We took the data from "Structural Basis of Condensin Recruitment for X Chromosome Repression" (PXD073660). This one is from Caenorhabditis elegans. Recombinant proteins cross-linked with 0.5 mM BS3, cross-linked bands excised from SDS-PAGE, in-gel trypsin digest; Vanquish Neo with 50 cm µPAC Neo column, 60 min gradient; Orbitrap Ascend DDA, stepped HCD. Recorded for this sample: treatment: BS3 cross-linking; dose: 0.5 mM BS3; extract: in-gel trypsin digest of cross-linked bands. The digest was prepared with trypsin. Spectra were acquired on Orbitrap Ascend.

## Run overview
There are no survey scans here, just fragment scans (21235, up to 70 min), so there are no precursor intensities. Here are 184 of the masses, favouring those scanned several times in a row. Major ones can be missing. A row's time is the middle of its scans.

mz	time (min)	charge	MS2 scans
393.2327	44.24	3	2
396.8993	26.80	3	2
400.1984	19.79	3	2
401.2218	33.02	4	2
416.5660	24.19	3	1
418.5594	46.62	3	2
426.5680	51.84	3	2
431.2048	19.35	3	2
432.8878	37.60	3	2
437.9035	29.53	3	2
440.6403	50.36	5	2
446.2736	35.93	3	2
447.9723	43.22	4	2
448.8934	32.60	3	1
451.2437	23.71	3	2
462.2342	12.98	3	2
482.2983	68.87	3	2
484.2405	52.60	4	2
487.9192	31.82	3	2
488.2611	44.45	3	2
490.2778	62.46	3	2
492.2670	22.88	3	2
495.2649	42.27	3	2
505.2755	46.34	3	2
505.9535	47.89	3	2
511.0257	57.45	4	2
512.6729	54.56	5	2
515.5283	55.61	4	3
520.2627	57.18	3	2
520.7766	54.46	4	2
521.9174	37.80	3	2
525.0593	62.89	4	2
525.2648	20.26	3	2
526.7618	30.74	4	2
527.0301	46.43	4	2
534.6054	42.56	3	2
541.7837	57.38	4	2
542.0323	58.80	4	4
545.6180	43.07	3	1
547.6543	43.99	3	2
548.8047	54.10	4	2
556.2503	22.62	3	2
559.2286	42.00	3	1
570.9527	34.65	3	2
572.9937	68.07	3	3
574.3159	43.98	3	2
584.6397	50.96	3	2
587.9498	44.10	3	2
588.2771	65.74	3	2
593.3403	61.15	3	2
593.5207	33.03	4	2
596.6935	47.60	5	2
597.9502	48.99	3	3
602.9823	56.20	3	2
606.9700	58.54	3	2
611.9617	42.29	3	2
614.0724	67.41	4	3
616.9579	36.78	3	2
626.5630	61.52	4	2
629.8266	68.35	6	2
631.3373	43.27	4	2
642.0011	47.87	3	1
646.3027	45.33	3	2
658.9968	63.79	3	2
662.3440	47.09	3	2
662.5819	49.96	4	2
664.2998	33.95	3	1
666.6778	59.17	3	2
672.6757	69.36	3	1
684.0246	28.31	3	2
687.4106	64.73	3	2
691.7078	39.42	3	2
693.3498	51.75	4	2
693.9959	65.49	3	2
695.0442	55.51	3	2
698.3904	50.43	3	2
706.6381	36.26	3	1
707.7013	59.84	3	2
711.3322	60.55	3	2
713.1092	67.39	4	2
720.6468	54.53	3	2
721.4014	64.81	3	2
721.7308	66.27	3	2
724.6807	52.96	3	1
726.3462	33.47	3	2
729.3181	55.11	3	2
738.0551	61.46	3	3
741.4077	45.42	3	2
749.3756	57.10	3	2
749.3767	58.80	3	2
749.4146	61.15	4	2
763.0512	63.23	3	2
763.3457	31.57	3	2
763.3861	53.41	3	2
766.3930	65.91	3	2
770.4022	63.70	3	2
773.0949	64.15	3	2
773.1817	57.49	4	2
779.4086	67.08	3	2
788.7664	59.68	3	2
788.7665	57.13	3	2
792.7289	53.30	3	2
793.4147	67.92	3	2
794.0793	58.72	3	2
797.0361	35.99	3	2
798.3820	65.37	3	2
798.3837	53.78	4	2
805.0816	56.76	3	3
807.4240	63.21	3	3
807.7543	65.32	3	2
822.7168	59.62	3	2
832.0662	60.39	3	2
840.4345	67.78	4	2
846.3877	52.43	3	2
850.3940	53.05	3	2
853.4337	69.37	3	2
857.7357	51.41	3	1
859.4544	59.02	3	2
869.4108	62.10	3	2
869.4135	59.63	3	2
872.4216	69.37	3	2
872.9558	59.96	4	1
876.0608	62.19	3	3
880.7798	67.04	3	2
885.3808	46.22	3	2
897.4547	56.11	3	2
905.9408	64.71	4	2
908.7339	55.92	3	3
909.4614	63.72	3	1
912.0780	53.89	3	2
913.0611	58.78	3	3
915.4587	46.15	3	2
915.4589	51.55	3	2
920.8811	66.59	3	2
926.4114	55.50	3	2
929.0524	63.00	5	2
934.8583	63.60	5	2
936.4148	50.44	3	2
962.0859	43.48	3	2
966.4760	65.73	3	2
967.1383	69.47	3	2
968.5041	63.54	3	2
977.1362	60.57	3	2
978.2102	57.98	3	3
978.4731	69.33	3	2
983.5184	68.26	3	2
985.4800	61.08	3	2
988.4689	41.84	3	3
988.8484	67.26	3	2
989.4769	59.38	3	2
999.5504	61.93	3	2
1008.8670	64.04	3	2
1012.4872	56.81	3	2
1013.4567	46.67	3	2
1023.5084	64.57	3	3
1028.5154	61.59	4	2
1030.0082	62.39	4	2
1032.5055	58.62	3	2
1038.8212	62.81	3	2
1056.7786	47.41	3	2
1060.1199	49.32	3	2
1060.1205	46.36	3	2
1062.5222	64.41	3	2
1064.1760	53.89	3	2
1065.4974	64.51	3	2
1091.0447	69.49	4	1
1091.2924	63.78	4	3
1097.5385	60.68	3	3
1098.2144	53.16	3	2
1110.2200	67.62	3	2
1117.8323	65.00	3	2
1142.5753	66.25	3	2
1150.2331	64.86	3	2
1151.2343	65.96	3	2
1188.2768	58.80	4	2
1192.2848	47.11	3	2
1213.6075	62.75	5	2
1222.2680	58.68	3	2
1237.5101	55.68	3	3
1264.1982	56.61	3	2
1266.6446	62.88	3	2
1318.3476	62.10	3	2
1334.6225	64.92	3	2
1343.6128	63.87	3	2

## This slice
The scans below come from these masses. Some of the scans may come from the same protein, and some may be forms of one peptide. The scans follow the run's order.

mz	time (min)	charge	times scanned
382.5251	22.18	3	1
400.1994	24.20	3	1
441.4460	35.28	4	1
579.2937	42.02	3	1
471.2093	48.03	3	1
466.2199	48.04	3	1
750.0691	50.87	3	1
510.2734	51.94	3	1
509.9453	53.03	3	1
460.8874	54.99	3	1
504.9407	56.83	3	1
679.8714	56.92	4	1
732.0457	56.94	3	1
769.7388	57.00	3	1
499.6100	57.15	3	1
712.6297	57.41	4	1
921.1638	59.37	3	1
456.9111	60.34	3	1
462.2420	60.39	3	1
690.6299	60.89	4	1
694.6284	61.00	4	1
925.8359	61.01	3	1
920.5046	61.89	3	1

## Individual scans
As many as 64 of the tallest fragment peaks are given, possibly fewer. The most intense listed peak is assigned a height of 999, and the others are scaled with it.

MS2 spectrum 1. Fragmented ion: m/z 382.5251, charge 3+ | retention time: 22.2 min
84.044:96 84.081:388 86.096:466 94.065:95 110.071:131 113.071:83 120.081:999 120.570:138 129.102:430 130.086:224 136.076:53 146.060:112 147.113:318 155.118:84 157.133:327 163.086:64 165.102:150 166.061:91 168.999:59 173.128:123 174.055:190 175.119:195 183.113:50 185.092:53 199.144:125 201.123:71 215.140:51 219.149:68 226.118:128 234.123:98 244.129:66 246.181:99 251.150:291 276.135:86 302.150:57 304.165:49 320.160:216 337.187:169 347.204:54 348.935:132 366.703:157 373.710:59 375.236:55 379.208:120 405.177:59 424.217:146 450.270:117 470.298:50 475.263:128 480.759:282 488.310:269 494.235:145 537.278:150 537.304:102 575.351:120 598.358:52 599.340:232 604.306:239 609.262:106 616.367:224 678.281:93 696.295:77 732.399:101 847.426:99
Top hit: IHQDDSLW[+3.9949]K (probable)
Assigned peaks: 84.04: Imm-Q-NH3, 84.08: Imm-K-NH3, 86.10: Imm-L/I, 110.07: Imm-H, 129.10: y1-H2O, 130.09: y1-NH3, 147.11: y1, 251.15: b2, 320.16: y2-NH3, 337.19: y2, 379.21: b3, 450.27: y3, 494.24: b4, 537.30: y4, 609.26: b5, 678.28: b6-H2O, 696.30: b6

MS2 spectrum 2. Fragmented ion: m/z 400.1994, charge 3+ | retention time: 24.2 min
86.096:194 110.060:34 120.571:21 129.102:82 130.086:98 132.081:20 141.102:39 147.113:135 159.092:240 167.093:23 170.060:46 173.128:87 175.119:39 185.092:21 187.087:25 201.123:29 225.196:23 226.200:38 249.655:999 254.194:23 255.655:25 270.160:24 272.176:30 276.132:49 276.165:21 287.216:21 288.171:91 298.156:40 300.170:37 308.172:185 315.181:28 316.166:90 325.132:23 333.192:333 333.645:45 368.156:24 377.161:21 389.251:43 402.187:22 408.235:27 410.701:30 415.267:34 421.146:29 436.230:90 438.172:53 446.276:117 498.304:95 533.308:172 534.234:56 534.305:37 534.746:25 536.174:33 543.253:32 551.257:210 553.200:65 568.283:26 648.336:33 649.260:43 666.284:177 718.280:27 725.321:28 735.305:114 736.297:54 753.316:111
Top hit: IH[+57.0215]QDDSLWK (uncertain); alternatively [+57.0215]-IHQDDSLWK (outside chance)
These differ only in where the modification sits.
Assigned peaks (best match): 86.10: Imm-L/I, 129.10: y1-H2O, 130.09: y1-NH3, 147.11: y1, 159.09: Imm-W, 173.13: internal-SL-CO, 201.12: internal-SL, 272.18: internal-LW-CO, 276.13: b4++, 300.17: internal-LW, 308.17: b2, 315.18: y2-H2O, 316.17: y2-NH3, 325.13: b5-NH3++, 333.19: y2, 333.65: b5++, 368.16: b6-H2O++, 377.16: b6++, 408.24: a3, 436.23: b3, 438.17: internal-H[+57.0215]QD, 446.28: y3, 533.31: y4, 534.23: b4-NH3, 534.75: y8-NH3++, 543.25: y8++, 551.26: b4, 553.20: internal-H[+57.0215]QDD, 648.34: y5, 649.26: b5-NH3, 666.28: b5, 725.32: a6, 735.31: b6-H2O, 736.30: b6-NH3, 753.32: b6

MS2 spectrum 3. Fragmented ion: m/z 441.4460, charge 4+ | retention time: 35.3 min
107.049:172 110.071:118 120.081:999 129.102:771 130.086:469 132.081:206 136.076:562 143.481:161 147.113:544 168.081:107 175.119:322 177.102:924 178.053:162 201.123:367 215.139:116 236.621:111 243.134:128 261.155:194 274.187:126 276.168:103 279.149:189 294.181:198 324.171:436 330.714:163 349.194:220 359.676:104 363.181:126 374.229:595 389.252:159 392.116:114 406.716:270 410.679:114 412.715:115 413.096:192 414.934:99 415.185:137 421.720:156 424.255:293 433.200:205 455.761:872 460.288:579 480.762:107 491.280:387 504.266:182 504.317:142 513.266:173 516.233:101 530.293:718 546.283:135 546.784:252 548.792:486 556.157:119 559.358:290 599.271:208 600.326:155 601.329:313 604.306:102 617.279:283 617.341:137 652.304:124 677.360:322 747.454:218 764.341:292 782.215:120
Top hit: LENEQDAYSRPLFK and an iron(III) ion in place of three protons (+52.911 Da), position not fixed by the fragments (probable)
Assigned peaks: 120.08: Imm-F, 129.10: y1-H2O, 130.09: y1-NH3, 136.08: Imm-Y, 147.11: y1, 215.14: a2, 243.13: b2, 294.18: y2, 330.71: y5++, 374.23: y6++, 389.25: y3-H2O, 455.76: y7++, 491.28: y8++, 504.32: y4, 548.79: y9++, 604.31: y10-NH3++, 747.45: y6, 782.22: b6

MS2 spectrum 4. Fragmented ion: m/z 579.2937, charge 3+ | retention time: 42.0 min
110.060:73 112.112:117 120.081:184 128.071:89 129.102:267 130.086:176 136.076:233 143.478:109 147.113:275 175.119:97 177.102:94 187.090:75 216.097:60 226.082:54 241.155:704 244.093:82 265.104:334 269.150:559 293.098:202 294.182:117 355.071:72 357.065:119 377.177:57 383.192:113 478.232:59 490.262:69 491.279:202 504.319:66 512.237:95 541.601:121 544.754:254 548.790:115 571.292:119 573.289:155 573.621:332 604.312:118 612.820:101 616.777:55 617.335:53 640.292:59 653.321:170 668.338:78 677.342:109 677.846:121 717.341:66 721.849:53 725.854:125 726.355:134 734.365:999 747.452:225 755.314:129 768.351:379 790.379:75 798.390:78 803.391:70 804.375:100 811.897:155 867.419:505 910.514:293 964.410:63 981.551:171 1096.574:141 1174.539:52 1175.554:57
Top hit: [+26.0157]-LENEQDAYSRPLFK (uncertain)
Assigned peaks: 112.11: a1, 120.08: Imm-F, 129.10: y1-H2O, 130.09: y1-NH3, 136.08: Imm-Y, 147.11: y1, 216.10: internal-EN-CO, 226.08: internal-EN-H2O, 241.16: a2, 244.09: internal-EN, 269.15: b2, 294.18: y2, 383.19: b3, 491.28: y8++, 504.32: y4, 512.24: b4, 548.79: y9++, 573.29: precursor-H2O+++, 573.62: precursor-NH3+++, 604.31: y10-NH3++, 612.82: y10++, 616.78: b10++, 640.29: b5, 668.34: y11-H2O++, 677.34: y11++, 677.85: y11++ isotope, 721.85: b12++, 725.85: y12-NH3++, 726.36: y12-NH3++ isotope, 734.37: y12++, 747.45: y6, 755.31: b6, 790.38: y13-NH3++, 910.51: y7, 981.55: y8, 1096.57: y9

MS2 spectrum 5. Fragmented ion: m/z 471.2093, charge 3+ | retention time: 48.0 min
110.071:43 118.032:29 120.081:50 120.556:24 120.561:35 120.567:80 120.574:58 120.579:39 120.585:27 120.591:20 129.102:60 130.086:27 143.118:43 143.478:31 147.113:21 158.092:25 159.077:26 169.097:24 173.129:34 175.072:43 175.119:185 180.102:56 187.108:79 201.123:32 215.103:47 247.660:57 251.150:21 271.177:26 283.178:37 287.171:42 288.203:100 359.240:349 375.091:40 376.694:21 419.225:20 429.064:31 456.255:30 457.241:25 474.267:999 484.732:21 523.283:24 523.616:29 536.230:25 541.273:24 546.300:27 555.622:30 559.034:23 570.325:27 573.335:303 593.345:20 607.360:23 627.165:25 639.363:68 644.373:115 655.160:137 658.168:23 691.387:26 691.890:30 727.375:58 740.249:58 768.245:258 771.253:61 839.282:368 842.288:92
Top hit: LM[+15.9949]DPELAVDALR with an iron(III) ion in place of three protons (+52.911 Da); the site is not settled (probable)
Assigned peaks: 158.09: y1-NH3, 175.12: y1, 187.11: internal-VD-CO, 215.10: internal-VD, 271.18: y2-NH3, 287.17: y5++, 288.20: y2, 359.24: y3, 429.06: b3, 456.26: y4-H2O, 457.24: y4-NH3, 474.27: y4, 573.34: y5, 627.17: a5, 644.37: y6, 655.16: b5, 740.25: a6, 768.25: b6, 839.28: b7

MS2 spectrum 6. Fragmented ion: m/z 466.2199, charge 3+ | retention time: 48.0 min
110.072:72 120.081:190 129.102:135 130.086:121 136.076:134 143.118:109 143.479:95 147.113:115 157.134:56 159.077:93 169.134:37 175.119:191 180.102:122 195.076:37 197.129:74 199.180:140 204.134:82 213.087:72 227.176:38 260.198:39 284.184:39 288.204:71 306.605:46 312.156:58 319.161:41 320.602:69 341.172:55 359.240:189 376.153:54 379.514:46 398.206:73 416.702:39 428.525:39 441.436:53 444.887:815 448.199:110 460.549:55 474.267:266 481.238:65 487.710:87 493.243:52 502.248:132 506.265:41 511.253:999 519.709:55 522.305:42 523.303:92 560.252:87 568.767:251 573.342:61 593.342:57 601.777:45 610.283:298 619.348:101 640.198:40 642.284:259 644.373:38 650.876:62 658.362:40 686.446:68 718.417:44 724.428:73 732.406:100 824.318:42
Against scan 5, this peptide measures about 14.97 Da lighter. Recurring here: that scan's y1, y2, y3, y4, y5 and y6. Moved by the same mass: scan 5's b5 to 640.20, b7 to 824.32.
Top hit: LM[+15.9949]DPELAVDALR plus a calcium ion in place of two protons (+37.947 Da), site not determined (probable)
Assigned peaks: 175.12: y1, 197.13: b2-CH4SO, 288.20: y2, 312.16: b3-CH4SO, 341.17: y9+++, 359.24: y3, 376.15: b3, 379.51: y10+++, 428.53: y11+++, 444.89: precursor-CH4SO+++, 460.55: precursor-NH3+++, 474.27: y4, 502.25: y9-H2O++, 511.25: y9++, 560.25: y10-NH3++, 568.77: y10++, 573.34: y5, 610.28: y11-CH4SO++, 640.20: b5, 642.28: y11++, 644.37: y6, 824.32: b7

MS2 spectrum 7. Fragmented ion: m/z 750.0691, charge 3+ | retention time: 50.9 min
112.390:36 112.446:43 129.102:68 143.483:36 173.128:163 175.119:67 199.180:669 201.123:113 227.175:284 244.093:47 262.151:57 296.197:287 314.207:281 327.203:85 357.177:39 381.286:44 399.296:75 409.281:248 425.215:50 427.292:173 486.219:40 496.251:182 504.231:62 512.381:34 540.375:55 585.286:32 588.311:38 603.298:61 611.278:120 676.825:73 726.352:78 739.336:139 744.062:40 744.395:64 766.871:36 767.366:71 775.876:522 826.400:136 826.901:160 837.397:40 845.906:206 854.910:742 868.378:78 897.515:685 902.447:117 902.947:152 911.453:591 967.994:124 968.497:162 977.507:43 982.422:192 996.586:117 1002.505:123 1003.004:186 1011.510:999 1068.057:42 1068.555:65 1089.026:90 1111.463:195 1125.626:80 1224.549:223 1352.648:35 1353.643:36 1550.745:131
Top hit: IISILGTPTKLENEQDAYSR (secure)
Assigned peaks: 173.13: internal-IS-CO, 175.12: y1, 199.18: a2, 201.12: internal-IS, 227.18: b2, 244.09: internal-EN, 262.15: y2, 296.20: b3-H2O, 314.21: b3, 327.20: internal-PTK, 357.18: internal-LEN, 399.30: a4, 409.28: b4-H2O, 425.22: y3, 427.29: b4, 486.22: internal-LENE, 496.25: y4, 512.38: a5, 540.38: b5, 611.28: y5, 676.83: y11++, 739.34: y6, 744.06: precursor-H2O+++, 744.40: precursor-NH3+++, 766.87: y13-H2O++, 767.37: y13-NH3++, 775.88: y13++, 826.40: y14++, 826.90: y14++ isotope, 845.91: y15-H2O++, 854.91: y15++, 868.38: y7, 902.45: y16-H2O++, 902.95: y16-NH3++, 911.45: y16++, 967.99: y17++, 968.50: y17++ isotope, 982.42: y8, 1002.51: y18-H2O++, 1003.00: y18-NH3++, 1011.51: y18++, 1068.06: y19++, 1068.56: y19++ isotope, 1111.46: y9, 1224.55: y10, 1352.65: y11, 1353.64: y11 isotope, 1550.75: y13

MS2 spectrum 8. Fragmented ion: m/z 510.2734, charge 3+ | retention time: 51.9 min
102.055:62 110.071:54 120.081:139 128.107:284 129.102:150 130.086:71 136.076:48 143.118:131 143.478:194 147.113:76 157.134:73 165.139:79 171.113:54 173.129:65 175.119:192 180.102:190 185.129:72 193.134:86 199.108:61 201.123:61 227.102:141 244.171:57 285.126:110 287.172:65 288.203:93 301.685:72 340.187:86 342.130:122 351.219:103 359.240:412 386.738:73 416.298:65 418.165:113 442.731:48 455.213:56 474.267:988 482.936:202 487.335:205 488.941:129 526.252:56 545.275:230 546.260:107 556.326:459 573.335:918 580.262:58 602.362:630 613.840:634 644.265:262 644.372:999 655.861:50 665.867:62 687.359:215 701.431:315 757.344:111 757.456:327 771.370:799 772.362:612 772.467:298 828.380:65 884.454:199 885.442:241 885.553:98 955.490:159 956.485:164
Against scan 5, this peptide measures about 117.19 Da heavier. Shared peaks include scan 5's y1, y2, y3, y4, y5, y5++ and y6. Moved by the same mass: scan 5's b3 to 546.26 (b4 here), b5 to 772.36 (b6 here), b6 to 885.44 (b7 here), b7 to 956.49 (b8 here).
Top hit: [+42.0106]-KLM[+15.9949]DPELAVDALR (uncertain)
Assigned peaks: 102.06: Imm-E, 143.12: a1, 171.11: b1, 175.12: y1, 287.17: y5++, 288.20: y2, 340.19: internal-PEL, 342.13: internal-DPE, 359.24: y3, 455.21: internal-DPEL, 474.27: y4, 488.94: precursor-CH4SO+++, 546.26: b4, 573.34: y5, 644.37: y6, 757.46: y7, 772.36: b6, 885.44: b7, 956.49: b8

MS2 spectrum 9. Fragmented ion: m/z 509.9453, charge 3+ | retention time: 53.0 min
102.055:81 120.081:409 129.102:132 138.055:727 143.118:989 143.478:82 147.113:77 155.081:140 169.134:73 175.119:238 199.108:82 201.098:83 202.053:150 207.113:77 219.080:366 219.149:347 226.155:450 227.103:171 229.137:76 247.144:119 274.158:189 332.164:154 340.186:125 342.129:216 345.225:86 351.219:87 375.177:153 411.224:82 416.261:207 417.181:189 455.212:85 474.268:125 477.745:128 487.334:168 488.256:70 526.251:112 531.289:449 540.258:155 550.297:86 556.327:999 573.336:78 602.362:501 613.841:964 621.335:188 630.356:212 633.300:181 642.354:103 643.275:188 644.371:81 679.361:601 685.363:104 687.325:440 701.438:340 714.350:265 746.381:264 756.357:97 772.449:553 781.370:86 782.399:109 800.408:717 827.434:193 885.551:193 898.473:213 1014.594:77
Top hit: unidentified

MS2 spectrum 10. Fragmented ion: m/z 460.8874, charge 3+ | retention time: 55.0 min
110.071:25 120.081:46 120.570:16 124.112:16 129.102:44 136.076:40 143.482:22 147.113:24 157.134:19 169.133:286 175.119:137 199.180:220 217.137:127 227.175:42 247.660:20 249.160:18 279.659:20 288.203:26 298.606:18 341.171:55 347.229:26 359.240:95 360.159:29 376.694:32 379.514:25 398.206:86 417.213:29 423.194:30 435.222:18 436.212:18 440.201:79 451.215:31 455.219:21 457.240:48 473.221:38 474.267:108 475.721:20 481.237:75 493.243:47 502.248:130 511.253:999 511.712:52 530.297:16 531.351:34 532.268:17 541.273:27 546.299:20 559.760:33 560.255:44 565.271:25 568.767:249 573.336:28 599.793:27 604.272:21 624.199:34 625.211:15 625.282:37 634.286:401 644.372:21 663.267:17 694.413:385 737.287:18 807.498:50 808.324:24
Compared with scan 6, this peptide measures about 16.00 Da lighter. Shared peaks include that scan's y3, y4, y5, y6, y9++, y9+++, y10++ and y10+++. Shifted by that mass, divided by the ion's charge: scan 6's b3 to 360.16, b5 to 624.20, b7 to 808.32, y11++ to 634.29, y11+++ to 423.19.
Top hit: LMDPELAVDALR and a calcium ion in place of two protons (+37.947 Da), position not fixed by the fragments (probable)
Assigned peaks: 175.12: y1, 217.14: a2, 288.20: y2, 341.17: y9+++, 359.24: y3, 360.16: b3, 379.51: y10+++, 423.19: y11+++, 457.24: y4-NH3, 474.27: y4, 502.25: y9-H2O++, 511.25: y9++, 559.76: y10-H2O++, 560.26: y10-NH3++, 568.77: y10++, 573.34: y5, 624.20: b5, 625.28: y11-H2O++, 634.29: y11++, 644.37: y6, 663.27: internal-PE[+37.9469]LAVD, 737.29: b6, 808.32: b7

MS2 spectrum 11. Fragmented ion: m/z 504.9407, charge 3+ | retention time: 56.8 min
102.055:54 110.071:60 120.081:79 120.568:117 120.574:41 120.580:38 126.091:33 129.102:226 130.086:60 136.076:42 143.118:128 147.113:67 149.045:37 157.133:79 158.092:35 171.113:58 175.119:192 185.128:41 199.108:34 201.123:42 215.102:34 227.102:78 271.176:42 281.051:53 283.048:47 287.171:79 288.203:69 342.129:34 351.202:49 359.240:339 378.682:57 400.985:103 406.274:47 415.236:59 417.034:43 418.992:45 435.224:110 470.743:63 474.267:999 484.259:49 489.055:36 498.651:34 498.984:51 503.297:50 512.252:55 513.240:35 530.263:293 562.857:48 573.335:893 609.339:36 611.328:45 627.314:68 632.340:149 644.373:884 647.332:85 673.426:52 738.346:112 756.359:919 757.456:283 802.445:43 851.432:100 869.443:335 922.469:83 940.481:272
Compared with scan 10, this peptide measures about 132.16 Da heavier. The peaks in common include that scan's y1, y2, y3, y4, y5 and y6. Shifted by that mass: scan 10's b5 to 756.36 (b6 here), b6 to 869.44 (b7 here), b7 to 940.48 (b8 here).
Top hit: [+42.0106]-KLMDPELAVDALR (uncertain)
Assigned peaks: 102.06: Imm-E, 143.12: a1, 157.13: internal-LA-CO, 158.09: y1-NH3, 171.11: b1, 175.12: y1, 185.13: internal-LA, 199.11: internal-PE-CO, 215.10: internal-VD, 227.10: internal-PE, 271.18: y2-NH3, 287.17: y5++, 288.20: y2, 342.13: internal-DPE, 359.24: y3, 378.68: b6++, 415.24: b3, 435.22: b7++, 470.74: b8++, 474.27: y4, 512.25: b4-H2O, 513.24: b4-NH3, 530.26: b4, 573.34: y5, 627.31: b5, 644.37: y6, 738.35: b6-H2O, 756.36: b6, 757.46: y7, 851.43: b7-H2O, 869.44: b7, 922.47: b8-H2O, 940.48: b8

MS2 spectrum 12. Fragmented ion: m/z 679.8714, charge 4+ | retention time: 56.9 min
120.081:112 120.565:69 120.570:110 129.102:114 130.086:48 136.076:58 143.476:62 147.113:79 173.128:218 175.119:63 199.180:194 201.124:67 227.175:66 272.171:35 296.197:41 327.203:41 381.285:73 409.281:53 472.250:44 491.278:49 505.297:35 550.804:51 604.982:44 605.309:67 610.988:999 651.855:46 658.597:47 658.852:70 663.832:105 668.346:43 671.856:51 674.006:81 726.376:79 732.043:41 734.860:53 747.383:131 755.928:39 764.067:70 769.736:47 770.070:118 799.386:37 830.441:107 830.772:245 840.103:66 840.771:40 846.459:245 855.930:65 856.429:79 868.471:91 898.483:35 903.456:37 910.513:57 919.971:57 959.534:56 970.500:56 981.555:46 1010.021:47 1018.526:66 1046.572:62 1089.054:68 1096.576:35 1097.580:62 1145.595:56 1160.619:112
Top hit: none found

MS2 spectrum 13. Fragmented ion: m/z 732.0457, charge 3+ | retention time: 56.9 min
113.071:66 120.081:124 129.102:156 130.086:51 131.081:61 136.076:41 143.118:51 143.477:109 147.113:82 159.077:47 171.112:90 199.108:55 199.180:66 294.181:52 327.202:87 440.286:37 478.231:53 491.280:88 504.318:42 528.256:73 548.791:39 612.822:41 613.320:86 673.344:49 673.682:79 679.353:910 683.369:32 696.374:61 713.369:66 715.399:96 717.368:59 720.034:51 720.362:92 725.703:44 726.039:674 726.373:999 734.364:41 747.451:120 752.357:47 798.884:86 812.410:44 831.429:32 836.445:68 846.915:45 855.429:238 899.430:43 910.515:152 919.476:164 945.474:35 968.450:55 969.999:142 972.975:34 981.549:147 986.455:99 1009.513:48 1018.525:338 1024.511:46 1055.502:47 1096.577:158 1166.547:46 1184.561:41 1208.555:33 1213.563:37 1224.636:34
Compared with scan 3, the neutral mass is about 431.36 Da heavier. Shared peaks include that scan's y1, y2, y4, y6, y8++ and y9++. Moved by the same mass: that scan's b6 to 1213.56 (b11 here).
Top hit: GTPTKLENEQDAYSRPLFK (secure)
Assigned peaks: 120.08: Imm-F, 129.10: y1-H2O, 130.09: y1-NH3, 131.08: a2, 136.08: Imm-Y, 147.11: y1, 159.08: b2, 171.11: internal-TP-CO, 199.11: internal-TP, 294.18: y2, 327.20: internal-PTK, 440.29: internal-PTKL, 491.28: y8++, 504.32: y4, 548.79: y9++, 612.82: y10++, 679.35: y17+++, 683.37: internal-PTKLEN, 726.04: precursor-H2O+++, 726.37: precursor-NH3+++, 734.36: y12++, 747.45: y6, 798.88: y13++, 846.92: y14-NH3++, 855.43: y14++, 910.52: y7, 919.48: y15++, 970.00: y16++, 981.55: y8, 1009.51: y17-H2O++, 1018.53: y17++, 1024.51: b18++, 1096.58: y9, 1213.56: b11, 1224.64: y10

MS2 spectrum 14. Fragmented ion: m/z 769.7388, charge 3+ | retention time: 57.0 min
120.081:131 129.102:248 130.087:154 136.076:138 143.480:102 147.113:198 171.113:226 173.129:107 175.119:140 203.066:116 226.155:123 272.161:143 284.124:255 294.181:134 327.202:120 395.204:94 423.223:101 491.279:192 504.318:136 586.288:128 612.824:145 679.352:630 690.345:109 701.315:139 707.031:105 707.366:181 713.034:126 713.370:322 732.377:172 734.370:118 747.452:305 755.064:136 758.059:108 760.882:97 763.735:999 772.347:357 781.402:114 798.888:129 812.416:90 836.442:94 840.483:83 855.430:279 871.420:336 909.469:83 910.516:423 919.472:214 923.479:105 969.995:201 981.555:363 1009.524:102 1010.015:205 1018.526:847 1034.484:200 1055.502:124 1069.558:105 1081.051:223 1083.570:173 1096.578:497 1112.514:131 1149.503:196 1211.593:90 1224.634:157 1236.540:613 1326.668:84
Relative to scan 13, this peptide measures about 113.08 Da heavier. Shared peaks include scan 13's y10++, y12++, y13++, y14++, y15++, y16++, y17++ and y17+++. Shifted by that mass, divided by the ion's charge: scan 13's b2 to 272.16 (b3 here), b18++ to 1081.05 (b19++ here).
Top hit: LGTPTKLENEQDAYSRPLFK (secure)
Assigned peaks: 120.08: Imm-F, 129.10: y1-H2O, 130.09: y1-NH3, 136.08: Imm-Y, 147.11: y1, 171.11: b2, 272.16: b3, 294.18: y2, 327.20: internal-PTK, 491.28: y8++, 504.32: y4, 612.82: y10++, 679.35: y17+++, 690.35: b13-H2O++, 713.03: y18+++, 734.37: y12++, 747.45: y6, 763.74: precursor-H2O+++, 798.89: y13++, 840.48: b8, 855.43: y14++, 910.52: y7, 919.47: y15++, 970.00: y16++, 981.56: y8, 1009.52: y17-H2O++, 1010.02: y17-NH3++, 1018.53: y17++, 1081.05: b19++, 1083.57: b10, 1096.58: y9, 1224.63: y10

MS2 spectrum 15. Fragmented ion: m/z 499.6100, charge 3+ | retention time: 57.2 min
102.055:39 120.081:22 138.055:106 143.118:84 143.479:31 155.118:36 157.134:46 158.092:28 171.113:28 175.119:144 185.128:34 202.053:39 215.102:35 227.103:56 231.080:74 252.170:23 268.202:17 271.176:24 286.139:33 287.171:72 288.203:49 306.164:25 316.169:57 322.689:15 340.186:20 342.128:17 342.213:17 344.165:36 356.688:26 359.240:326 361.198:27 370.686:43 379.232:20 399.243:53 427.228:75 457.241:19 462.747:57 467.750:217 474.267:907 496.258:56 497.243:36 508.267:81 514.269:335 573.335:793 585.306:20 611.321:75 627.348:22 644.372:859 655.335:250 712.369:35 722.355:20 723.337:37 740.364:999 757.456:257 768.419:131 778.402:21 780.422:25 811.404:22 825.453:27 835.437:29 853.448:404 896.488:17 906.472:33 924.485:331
Compared with scan 10, the neutral mass is about 116.17 Da heavier. The peaks in common include scan 10's y1, y2, y3, y4, y5 and y6. Moved by the same mass: scan 10's b5 to 740.36 (b6 here), b6 to 853.45 (b7 here), b7 to 924.49 (b8 here).
Top hit: [+26.0157]-KLMDPELAVDALR (probable)
Assigned peaks: 102.06: Imm-E, 143.12: internal-AV-CO, 155.12: b1, 157.13: internal-LA-CO, 158.09: y1-NH3, 171.11: internal-AV, 175.12: y1, 185.13: internal-LA, 215.10: internal-VD, 227.10: internal-PE, 268.20: b2, 271.18: y2-NH3, 286.14: internal-AVD, 287.17: y5++, 288.20: y2, 306.16: b5++, 322.69: y6++, 340.19: internal-PEL, 342.13: internal-DPE, 342.21: y3-NH3, 359.24: y3, 370.69: b6++, 379.23: y7++, 399.24: b3, 427.23: b7++, 457.24: y4-NH3, 462.75: b8++, 474.27: y4, 496.26: b4-H2O, 497.24: b4-NH3, 514.27: b4, 573.34: y5, 611.32: b5, 627.35: y6-NH3, 644.37: y6, 712.37: a6, 722.36: b6-H2O, 723.34: b6-NH3, 740.36: b6, 757.46: y7, 825.45: a7, 835.44: b7-H2O, 853.45: b7, 896.49: a8, 906.47: b8-H2O, 924.49: b8

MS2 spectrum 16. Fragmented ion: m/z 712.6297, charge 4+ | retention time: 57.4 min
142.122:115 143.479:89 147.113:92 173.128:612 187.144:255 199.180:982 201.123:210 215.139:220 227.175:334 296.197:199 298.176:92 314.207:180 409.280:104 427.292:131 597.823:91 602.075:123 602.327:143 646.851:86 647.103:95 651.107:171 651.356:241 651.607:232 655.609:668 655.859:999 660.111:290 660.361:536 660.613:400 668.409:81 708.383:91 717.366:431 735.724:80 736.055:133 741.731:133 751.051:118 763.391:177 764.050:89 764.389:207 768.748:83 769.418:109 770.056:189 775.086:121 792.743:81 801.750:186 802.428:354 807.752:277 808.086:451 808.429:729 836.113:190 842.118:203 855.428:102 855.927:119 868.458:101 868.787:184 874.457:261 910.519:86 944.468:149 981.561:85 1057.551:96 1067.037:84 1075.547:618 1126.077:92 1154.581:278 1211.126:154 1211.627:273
Top hit: IISILGTPTK[+114.0317]LENEQDAYSRPLFK (outside chance)
Assigned peaks: 147.11: y1, 199.18: a2, 227.18: b2, 296.20: b3-H2O, 314.21: b3, 409.28: b4-H2O, 427.29: b4, 708.38: precursor-NH3++++, 717.37: y17+++, 751.05: y18+++, 770.06: y19+++, 807.75: y20+++, 808.09: y20+++ isotope, 855.43: y14++, 855.93: y14++ isotope, 874.46: y22+++, 910.52: y7, 981.56: y8, 1067.04: y17-NH3++, 1075.55: y17++, 1126.08: y18++, 1154.58: y19++, 1211.13: y20++, 1211.63: y20++ isotope

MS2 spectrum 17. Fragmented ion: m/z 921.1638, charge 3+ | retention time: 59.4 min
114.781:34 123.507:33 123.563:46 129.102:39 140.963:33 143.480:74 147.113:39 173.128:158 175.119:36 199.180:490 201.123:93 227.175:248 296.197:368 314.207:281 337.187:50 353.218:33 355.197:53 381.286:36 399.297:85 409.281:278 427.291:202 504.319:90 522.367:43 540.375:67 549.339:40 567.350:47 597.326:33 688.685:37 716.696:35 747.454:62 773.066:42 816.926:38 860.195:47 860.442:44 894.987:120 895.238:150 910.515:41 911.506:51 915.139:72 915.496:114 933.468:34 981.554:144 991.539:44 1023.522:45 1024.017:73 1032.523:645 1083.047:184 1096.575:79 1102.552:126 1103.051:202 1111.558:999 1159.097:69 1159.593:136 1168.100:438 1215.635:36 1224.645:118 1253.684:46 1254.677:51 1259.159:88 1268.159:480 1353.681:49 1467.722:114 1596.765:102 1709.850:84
Relative to scan 14, this peptide measures about 454.28 Da heavier. Shared peaks include scan 14's y1, y4, y6, y7, y8, y9 and y10.
Top hit: IISILGTPTK[+27.9949]LENEQDAYSRPLFK (favoured); alternatively IISILGTPT[+27.9949]KLENEQDAYSRPLFK (outside chance)
These differ only in where the modification sits.
Assigned peaks (best match): 129.10: y1-H2O, 147.11: y1, 173.13: internal-IS-CO, 199.18: a2, 201.12: internal-IS, 227.18: b2, 296.20: b3-H2O, 314.21: b3, 337.19: internal-PTK[+27.9949]-H2O, 355.20: internal-PTK[+27.9949], 399.30: a4, 409.28: b4-H2O, 427.29: b4, 504.32: y4, 522.37: b5-H2O, 540.38: b5, 597.33: internal-PTK[+27.9949]LE, 747.45: y6, 910.52: y7, 915.50: precursor-NH3+++, 933.47: y15++, 981.55: y8, 1023.52: y17-H2O++, 1024.02: y17-NH3++, 1032.52: y17++, 1083.05: y18++, 1096.58: y9, 1102.55: y19-H2O++, 1103.05: y19-NH3++, 1111.56: y19++, 1159.10: y20-H2O++, 1159.59: y20-NH3++, 1168.10: y20++, 1215.64: y21-H2O++, 1224.65: y10, 1259.16: y22-H2O++, 1268.16: y22++, 1353.68: y11, 1467.72: y12, 1596.77: y13, 1709.85: y14

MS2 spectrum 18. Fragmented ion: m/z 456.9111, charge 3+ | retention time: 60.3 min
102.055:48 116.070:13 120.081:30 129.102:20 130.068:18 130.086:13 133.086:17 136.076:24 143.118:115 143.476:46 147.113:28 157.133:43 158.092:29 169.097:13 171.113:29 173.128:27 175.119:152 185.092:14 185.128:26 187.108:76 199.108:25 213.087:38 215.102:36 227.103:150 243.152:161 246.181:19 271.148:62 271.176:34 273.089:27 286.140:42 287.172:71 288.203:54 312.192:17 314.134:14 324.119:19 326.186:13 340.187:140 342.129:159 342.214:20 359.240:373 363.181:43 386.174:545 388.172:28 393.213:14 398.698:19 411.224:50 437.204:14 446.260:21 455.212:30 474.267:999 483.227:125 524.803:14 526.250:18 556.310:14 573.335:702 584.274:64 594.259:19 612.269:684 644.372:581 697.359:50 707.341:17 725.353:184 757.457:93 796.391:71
Compared with scan 15, this peptide measures about 128.10 Da lighter. Recurring here: scan 15's y1, y2, y3, y4, y5, y5++, y6 and y7. Shifted by that mass: that scan's b3 to 271.15 (b2 here), b4 to 386.17 (b3 here), b5 to 483.23 (b4 here), b6 to 612.27 (b5 here), b7 to 725.35 (b6 here).
Top hit: [+26.0157]-LMDPELAVDALR (probable)
Assigned peaks: 102.06: Imm-E, 143.12: internal-AV-CO, 157.13: internal-LA-CO, 158.09: y1-NH3, 171.11: internal-AV, 175.12: y1, 185.09: internal-DP-CO, 185.13: internal-LA, 187.11: internal-VD-CO, 199.11: internal-PE-CO, 213.09: internal-DP, 215.10: internal-VD, 227.10: internal-PE, 243.15: a2, 271.15: b2, 271.18: y2-NH3, 286.14: internal-AVD, 287.17: y5++, 288.20: y2, 324.12: internal-DPE-H2O, 340.19: internal-PEL, 342.13: internal-DPE, 342.21: y3-NH3, 359.24: y3, 386.17: b3, 411.22: internal-PELA, 455.21: internal-DPEL, 474.27: y4, 483.23: b4, 556.31: y5-NH3, 573.34: y5, 584.27: a5, 594.26: b5-H2O, 612.27: b5, 644.37: y6, 697.36: a6, 707.34: b6-H2O, 725.35: b6, 757.46: y7, 796.39: b7

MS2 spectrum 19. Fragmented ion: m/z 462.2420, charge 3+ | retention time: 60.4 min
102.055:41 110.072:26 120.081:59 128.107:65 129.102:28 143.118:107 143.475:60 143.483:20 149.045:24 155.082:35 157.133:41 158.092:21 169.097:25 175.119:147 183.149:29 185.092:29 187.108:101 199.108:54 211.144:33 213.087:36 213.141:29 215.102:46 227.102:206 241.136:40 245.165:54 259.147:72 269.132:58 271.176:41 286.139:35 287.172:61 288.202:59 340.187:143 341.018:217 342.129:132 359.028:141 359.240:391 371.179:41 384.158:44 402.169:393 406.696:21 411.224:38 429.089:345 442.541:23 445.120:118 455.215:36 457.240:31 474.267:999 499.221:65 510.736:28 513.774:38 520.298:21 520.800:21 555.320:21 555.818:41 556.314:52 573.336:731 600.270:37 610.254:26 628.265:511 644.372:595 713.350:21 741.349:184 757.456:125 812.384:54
Relative to scan 10, the neutral mass is about 4.06 Da heavier. Recurring here: scan 10's y1, y2, y3, y4, y5 and y6. Shifted by that mass: that scan's b5 to 628.27, b6 to 741.35, b7 to 812.38.
Top hit: [+42.0106]-LMDPELAVDALR (probable)
Assigned peaks: 102.06: Imm-E, 128.11: a1, 158.09: y1-NH3, 175.12: y1, 185.09: internal-DP-CO, 187.11: internal-VD-CO, 199.11: internal-PE-CO, 213.09: internal-DP, 215.10: internal-VD, 227.10: internal-PE, 259.15: a2, 269.13: b2-H2O, 271.18: y2-NH3, 286.14: internal-AVD, 287.17: y5++, 288.20: y2, 340.19: internal-PEL, 342.13: internal-DPE, 359.24: y3, 384.16: b3-H2O, 402.17: b3, 411.22: internal-PELA, 455.22: internal-DPEL, 457.24: y4-NH3, 474.27: y4, 499.22: b4, 555.32: y5-H2O, 556.31: y5-NH3, 573.34: y5, 600.27: a5, 610.25: b5-H2O, 628.27: b5, 644.37: y6, 713.35: a6, 741.35: b6, 757.46: y7, 812.38: b7

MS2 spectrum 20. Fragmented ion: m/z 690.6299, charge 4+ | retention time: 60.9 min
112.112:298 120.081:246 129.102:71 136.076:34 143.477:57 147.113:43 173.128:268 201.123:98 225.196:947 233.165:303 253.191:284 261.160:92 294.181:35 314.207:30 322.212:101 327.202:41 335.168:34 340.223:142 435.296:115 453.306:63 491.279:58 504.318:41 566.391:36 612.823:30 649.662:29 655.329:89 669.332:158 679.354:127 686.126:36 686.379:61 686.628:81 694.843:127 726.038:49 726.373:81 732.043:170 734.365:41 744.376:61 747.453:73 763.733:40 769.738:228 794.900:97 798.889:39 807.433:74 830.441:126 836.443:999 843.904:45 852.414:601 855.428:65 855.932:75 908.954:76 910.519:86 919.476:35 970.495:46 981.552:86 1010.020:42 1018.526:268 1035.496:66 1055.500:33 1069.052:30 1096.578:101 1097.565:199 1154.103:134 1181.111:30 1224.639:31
Against scan 14, the neutral mass is about 452.30 Da heavier. The peaks in common include that scan's y10, y10++, y12++, y13++, y14++, y15++, y17++ and y17+++.
Top hit: [+26.0157]-IISILGTPTKLENEQDAYSRPLFK (favoured)
Assigned peaks: 112.11: a1, 120.08: Imm-F, 129.10: y1-H2O, 136.08: Imm-Y, 147.11: y1, 173.13: internal-IS-CO, 201.12: internal-IS, 225.20: a2, 233.17: internal-LF-CO, 253.19: b2, 261.16: internal-LF, 294.18: y2, 314.21: internal-ISI, 322.21: b3-H2O, 327.20: internal-PTK, 340.22: b3, 435.30: b4-H2O, 453.31: b4, 491.28: y8++, 504.32: y4, 566.39: b5, 612.82: y10++, 679.35: y17+++, 686.13: precursor-H2O++++, 686.38: precursor-NH3++++, 686.63: precursor-NH3++++ isotope, 732.04: y19+++, 734.37: y12++, 747.45: y6, 769.74: y20+++, 798.89: y13++, 807.43: y21+++, 836.44: y22+++, 855.43: y14++, 855.93: y14++ isotope, 910.52: y7, 919.48: y15++, 981.55: y8, 1010.02: y17-NH3++, 1018.53: y17++, 1069.05: y18++, 1096.58: y9, 1097.57: y19++, 1154.10: y20++, 1224.64: y10

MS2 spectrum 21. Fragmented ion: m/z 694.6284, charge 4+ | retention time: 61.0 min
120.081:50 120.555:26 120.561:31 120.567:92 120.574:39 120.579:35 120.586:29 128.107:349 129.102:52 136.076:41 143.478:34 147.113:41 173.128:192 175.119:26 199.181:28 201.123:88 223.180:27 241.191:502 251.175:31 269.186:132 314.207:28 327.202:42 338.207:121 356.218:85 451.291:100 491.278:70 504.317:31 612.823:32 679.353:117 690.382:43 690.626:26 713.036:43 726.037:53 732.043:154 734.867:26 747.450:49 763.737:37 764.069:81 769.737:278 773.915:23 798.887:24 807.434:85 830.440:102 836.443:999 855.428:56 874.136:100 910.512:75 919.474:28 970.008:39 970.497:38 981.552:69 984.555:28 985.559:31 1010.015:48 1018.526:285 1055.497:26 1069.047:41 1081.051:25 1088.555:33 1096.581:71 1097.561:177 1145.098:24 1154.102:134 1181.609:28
Compared with scan 14, this peptide measures about 468.29 Da heavier. The peaks in common include that scan's y10++, y13++, y14++, y15++, y16++, y17++, y17+++ and y18+++.
Top hit: [+42.0106]-IISILGTPTKLENEQDAYSRPLFK (favoured)
Assigned peaks: 120.08: Imm-F, 128.11: a1, 129.10: y1-H2O, 136.08: Imm-Y, 147.11: y1, 173.13: internal-IS-CO, 201.12: internal-IS, 241.19: a2, 251.18: b2-H2O, 269.19: b2, 314.21: internal-ISI, 327.20: internal-PTK, 338.21: b3-H2O, 356.22: b3, 451.29: b4-H2O, 491.28: y8++, 504.32: y4, 612.82: y10++, 679.35: y17+++, 713.04: y18+++, 732.04: y19+++, 747.45: y6, 769.74: y20+++, 798.89: y13++, 807.43: y21+++, 836.44: y22+++, 855.43: y14++, 874.14: y23+++, 910.51: y7, 919.47: y15++, 970.01: y16++, 981.55: y8, 1010.02: y17-NH3++, 1018.53: y17++, 1069.05: y18++, 1088.56: y19-H2O++, 1096.58: y9, 1097.56: y19++, 1145.10: y20-H2O++, 1154.10: y20++

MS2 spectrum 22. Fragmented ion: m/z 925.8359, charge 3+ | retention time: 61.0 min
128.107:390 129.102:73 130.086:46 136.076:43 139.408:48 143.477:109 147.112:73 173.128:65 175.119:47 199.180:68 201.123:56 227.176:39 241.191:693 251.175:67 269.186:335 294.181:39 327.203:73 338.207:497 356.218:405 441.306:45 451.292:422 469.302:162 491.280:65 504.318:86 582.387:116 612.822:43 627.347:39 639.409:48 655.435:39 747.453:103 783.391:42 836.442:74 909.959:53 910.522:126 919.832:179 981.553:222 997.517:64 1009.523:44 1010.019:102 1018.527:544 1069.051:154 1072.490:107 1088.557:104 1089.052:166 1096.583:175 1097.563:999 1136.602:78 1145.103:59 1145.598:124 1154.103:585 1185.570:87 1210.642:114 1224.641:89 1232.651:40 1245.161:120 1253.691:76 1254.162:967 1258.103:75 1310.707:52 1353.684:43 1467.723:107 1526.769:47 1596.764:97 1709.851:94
Against scan 14, the neutral mass is about 468.29 Da heavier. The peaks in common include that scan's y6, y7, y8, y8++, y9, y10, y10++ and y17++. Moved by the same mass: scan 14's b2 to 639.41 (b6 here).
Top hit: [+42.0106]-IISILGTPTKLENEQDAYSRPLFK (probable)
Assigned peaks: 128.11: a1, 129.10: y1-H2O, 130.09: y1-NH3, 136.08: Imm-Y, 147.11: y1, 173.13: internal-IS-CO, 199.18: internal-IL-CO, 201.12: internal-IS, 227.18: internal-IL, 241.19: a2, 251.18: b2-H2O, 269.19: b2, 294.18: y2, 327.20: internal-PTK, 338.21: b3-H2O, 356.22: b3, 441.31: a4, 451.29: b4-H2O, 469.30: b4, 491.28: y8++, 504.32: y4, 582.39: b5, 612.82: y10++, 639.41: b6, 747.45: y6, 836.44: y22+++, 910.52: y7, 919.83: precursor-H2O+++, 981.55: y8, 1009.52: y17-H2O++, 1010.02: y17-NH3++, 1018.53: y17++, 1069.05: y18++, 1088.56: y19-H2O++, 1089.05: y19-NH3++, 1096.58: y9, 1097.56: y19++, 1136.60: b20++, 1145.10: y20-H2O++, 1145.60: y20-NH3++, 1154.10: y20++, 1210.64: y21++, 1224.64: y10, 1232.65: b22-H2O++, 1245.16: y22-H2O++, 1254.16: y22++, 1310.71: y23++, 1353.68: y11, 1467.72: y12, 1596.76: y13, 1709.85: y14

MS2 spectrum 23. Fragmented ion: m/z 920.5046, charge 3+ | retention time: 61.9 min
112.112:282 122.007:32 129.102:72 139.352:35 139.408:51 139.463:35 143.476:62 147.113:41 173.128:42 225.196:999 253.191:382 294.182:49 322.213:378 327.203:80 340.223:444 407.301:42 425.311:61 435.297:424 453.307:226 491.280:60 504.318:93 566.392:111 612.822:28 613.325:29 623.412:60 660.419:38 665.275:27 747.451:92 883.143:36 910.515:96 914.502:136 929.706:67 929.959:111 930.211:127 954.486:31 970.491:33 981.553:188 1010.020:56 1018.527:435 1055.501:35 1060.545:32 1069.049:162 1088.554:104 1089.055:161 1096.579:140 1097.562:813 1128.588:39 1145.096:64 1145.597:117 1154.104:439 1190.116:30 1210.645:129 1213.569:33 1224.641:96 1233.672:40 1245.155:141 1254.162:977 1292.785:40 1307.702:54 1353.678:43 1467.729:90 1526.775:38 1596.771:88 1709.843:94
Compared with scan 22, the neutral mass is about 15.99 Da lighter. Recurring here: that scan's y13, y14, y17++, y18++, y19++, y20++, y21++ and y22++. Moved by the same mass: that scan's b2 to 253.19, b3 to 340.22, b4 to 453.31, b5 to 566.39, b6 to 623.41.
Top hit: [+26.0157]-IISILGTPTKLENEQDAYSRPLFK (probable)
Assigned peaks: 112.11: a1, 129.10: y1-H2O, 147.11: y1, 225.20: a2, 253.19: b2, 294.18: y2, 322.21: b3-H2O, 327.20: internal-PTK, 340.22: b3, 425.31: a4, 435.30: b4-H2O, 453.31: b4, 491.28: y8++, 504.32: y4, 566.39: b5, 612.82: y10++, 613.33: y10++ isotope, 623.41: b6, 660.42: y5, 747.45: y6, 910.52: y7, 914.50: precursor-H2O+++, 981.55: y8, 1010.02: y17-NH3++, 1018.53: y17++, 1060.55: y18-NH3++, 1069.05: y18++, 1088.55: y19-H2O++, 1089.06: y19-NH3++, 1096.58: y9, 1097.56: y19++, 1128.59: b20++, 1145.10: y20-H2O++, 1145.60: y20-NH3++, 1154.10: y20++, 1210.65: y21++, 1224.64: y10, 1233.67: b22++, 1245.16: y22-H2O++, 1254.16: y22++, 1292.79: b12, 1353.68: y11, 1467.73: y12, 1596.77: y13, 1709.84: y14

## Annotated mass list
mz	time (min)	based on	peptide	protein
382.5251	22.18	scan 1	IHQDDSLW[+3.9949]K	dpy-28
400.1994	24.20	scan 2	IH[+57.0215]QDDSLWK (only a guess)	dpy-28, if the peptide is right
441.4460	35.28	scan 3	LENEQDAYSRPLFK with an iron(III) ion in place of three protons (+52.911 Da) (unlocalised)	dpy-28
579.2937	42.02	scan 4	[+26.0157]-LENEQDAYSRPLFK (only a guess)	dpy-28, if the peptide is right
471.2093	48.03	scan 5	LM[+15.9949]DPELAVDALR and an iron(III) ion in place of three protons (+52.911 Da), position not fixed by the fragments	dpy-28
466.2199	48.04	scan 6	LM[+15.9949]DPELAVDALR plus a calcium ion in place of two protons (+37.947 Da), site not determined	dpy-28
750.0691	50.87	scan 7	IISILGTPTKLENEQDAYSR	dpy-28
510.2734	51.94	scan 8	[+42.0106]-KLM[+15.9949]DPELAVDALR (uncertain)	dpy-28, if the peptide is right
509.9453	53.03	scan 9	unknown	-
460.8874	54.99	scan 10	LMDPELAVDALR plus a calcium ion in place of two protons (+37.947 Da), site not determined	dpy-28
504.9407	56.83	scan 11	[+42.0106]-KLMDPELAVDALR (uncertain)	dpy-28, if the peptide is right
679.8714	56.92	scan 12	unknown	-
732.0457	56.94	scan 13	GTPTKLENEQDAYSRPLFK	dpy-28
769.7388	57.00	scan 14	LGTPTKLENEQDAYSRPLFK	dpy-28
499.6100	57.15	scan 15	[+26.0157]-KLMDPELAVDALR	dpy-28
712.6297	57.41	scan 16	IISILGTPTK[+114.0317]LENEQDAYSRPLFK (only a guess)	dpy-28, if the peptide is right
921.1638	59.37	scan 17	IISILGTPTK[+27.9949]LENEQDAYSRPLFK (site uncertain)	dpy-28
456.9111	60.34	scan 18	[+26.0157]-LMDPELAVDALR	dpy-28
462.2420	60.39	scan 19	[+42.0106]-LMDPELAVDALR	dpy-28
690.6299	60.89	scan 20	[+26.0157]-IISILGTPTKLENEQDAYSRPLFK (uncertain)	dpy-28, if the peptide is right
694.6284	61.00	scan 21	[+42.0106]-IISILGTPTKLENEQDAYSRPLFK (uncertain)	dpy-28, if the peptide is right
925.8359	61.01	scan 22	[+42.0106]-IISILGTPTKLENEQDAYSRPLFK	dpy-28
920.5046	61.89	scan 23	[+26.0157]-IISILGTPTKLENEQDAYSRPLFK	dpy-28

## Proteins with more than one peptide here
- Scans 1, 3, 5, 6, 7, 10, 13, 14, 15, 17, 18, 19, 22 and 23: 8 peptides of Condensin complex subunit 1 (dpy-28, Q9U2M1). These scans cover residues 882-927 of its 1499 residues. Scans 2, 4, 8, 11, 16, 20 and 21 may belong here too.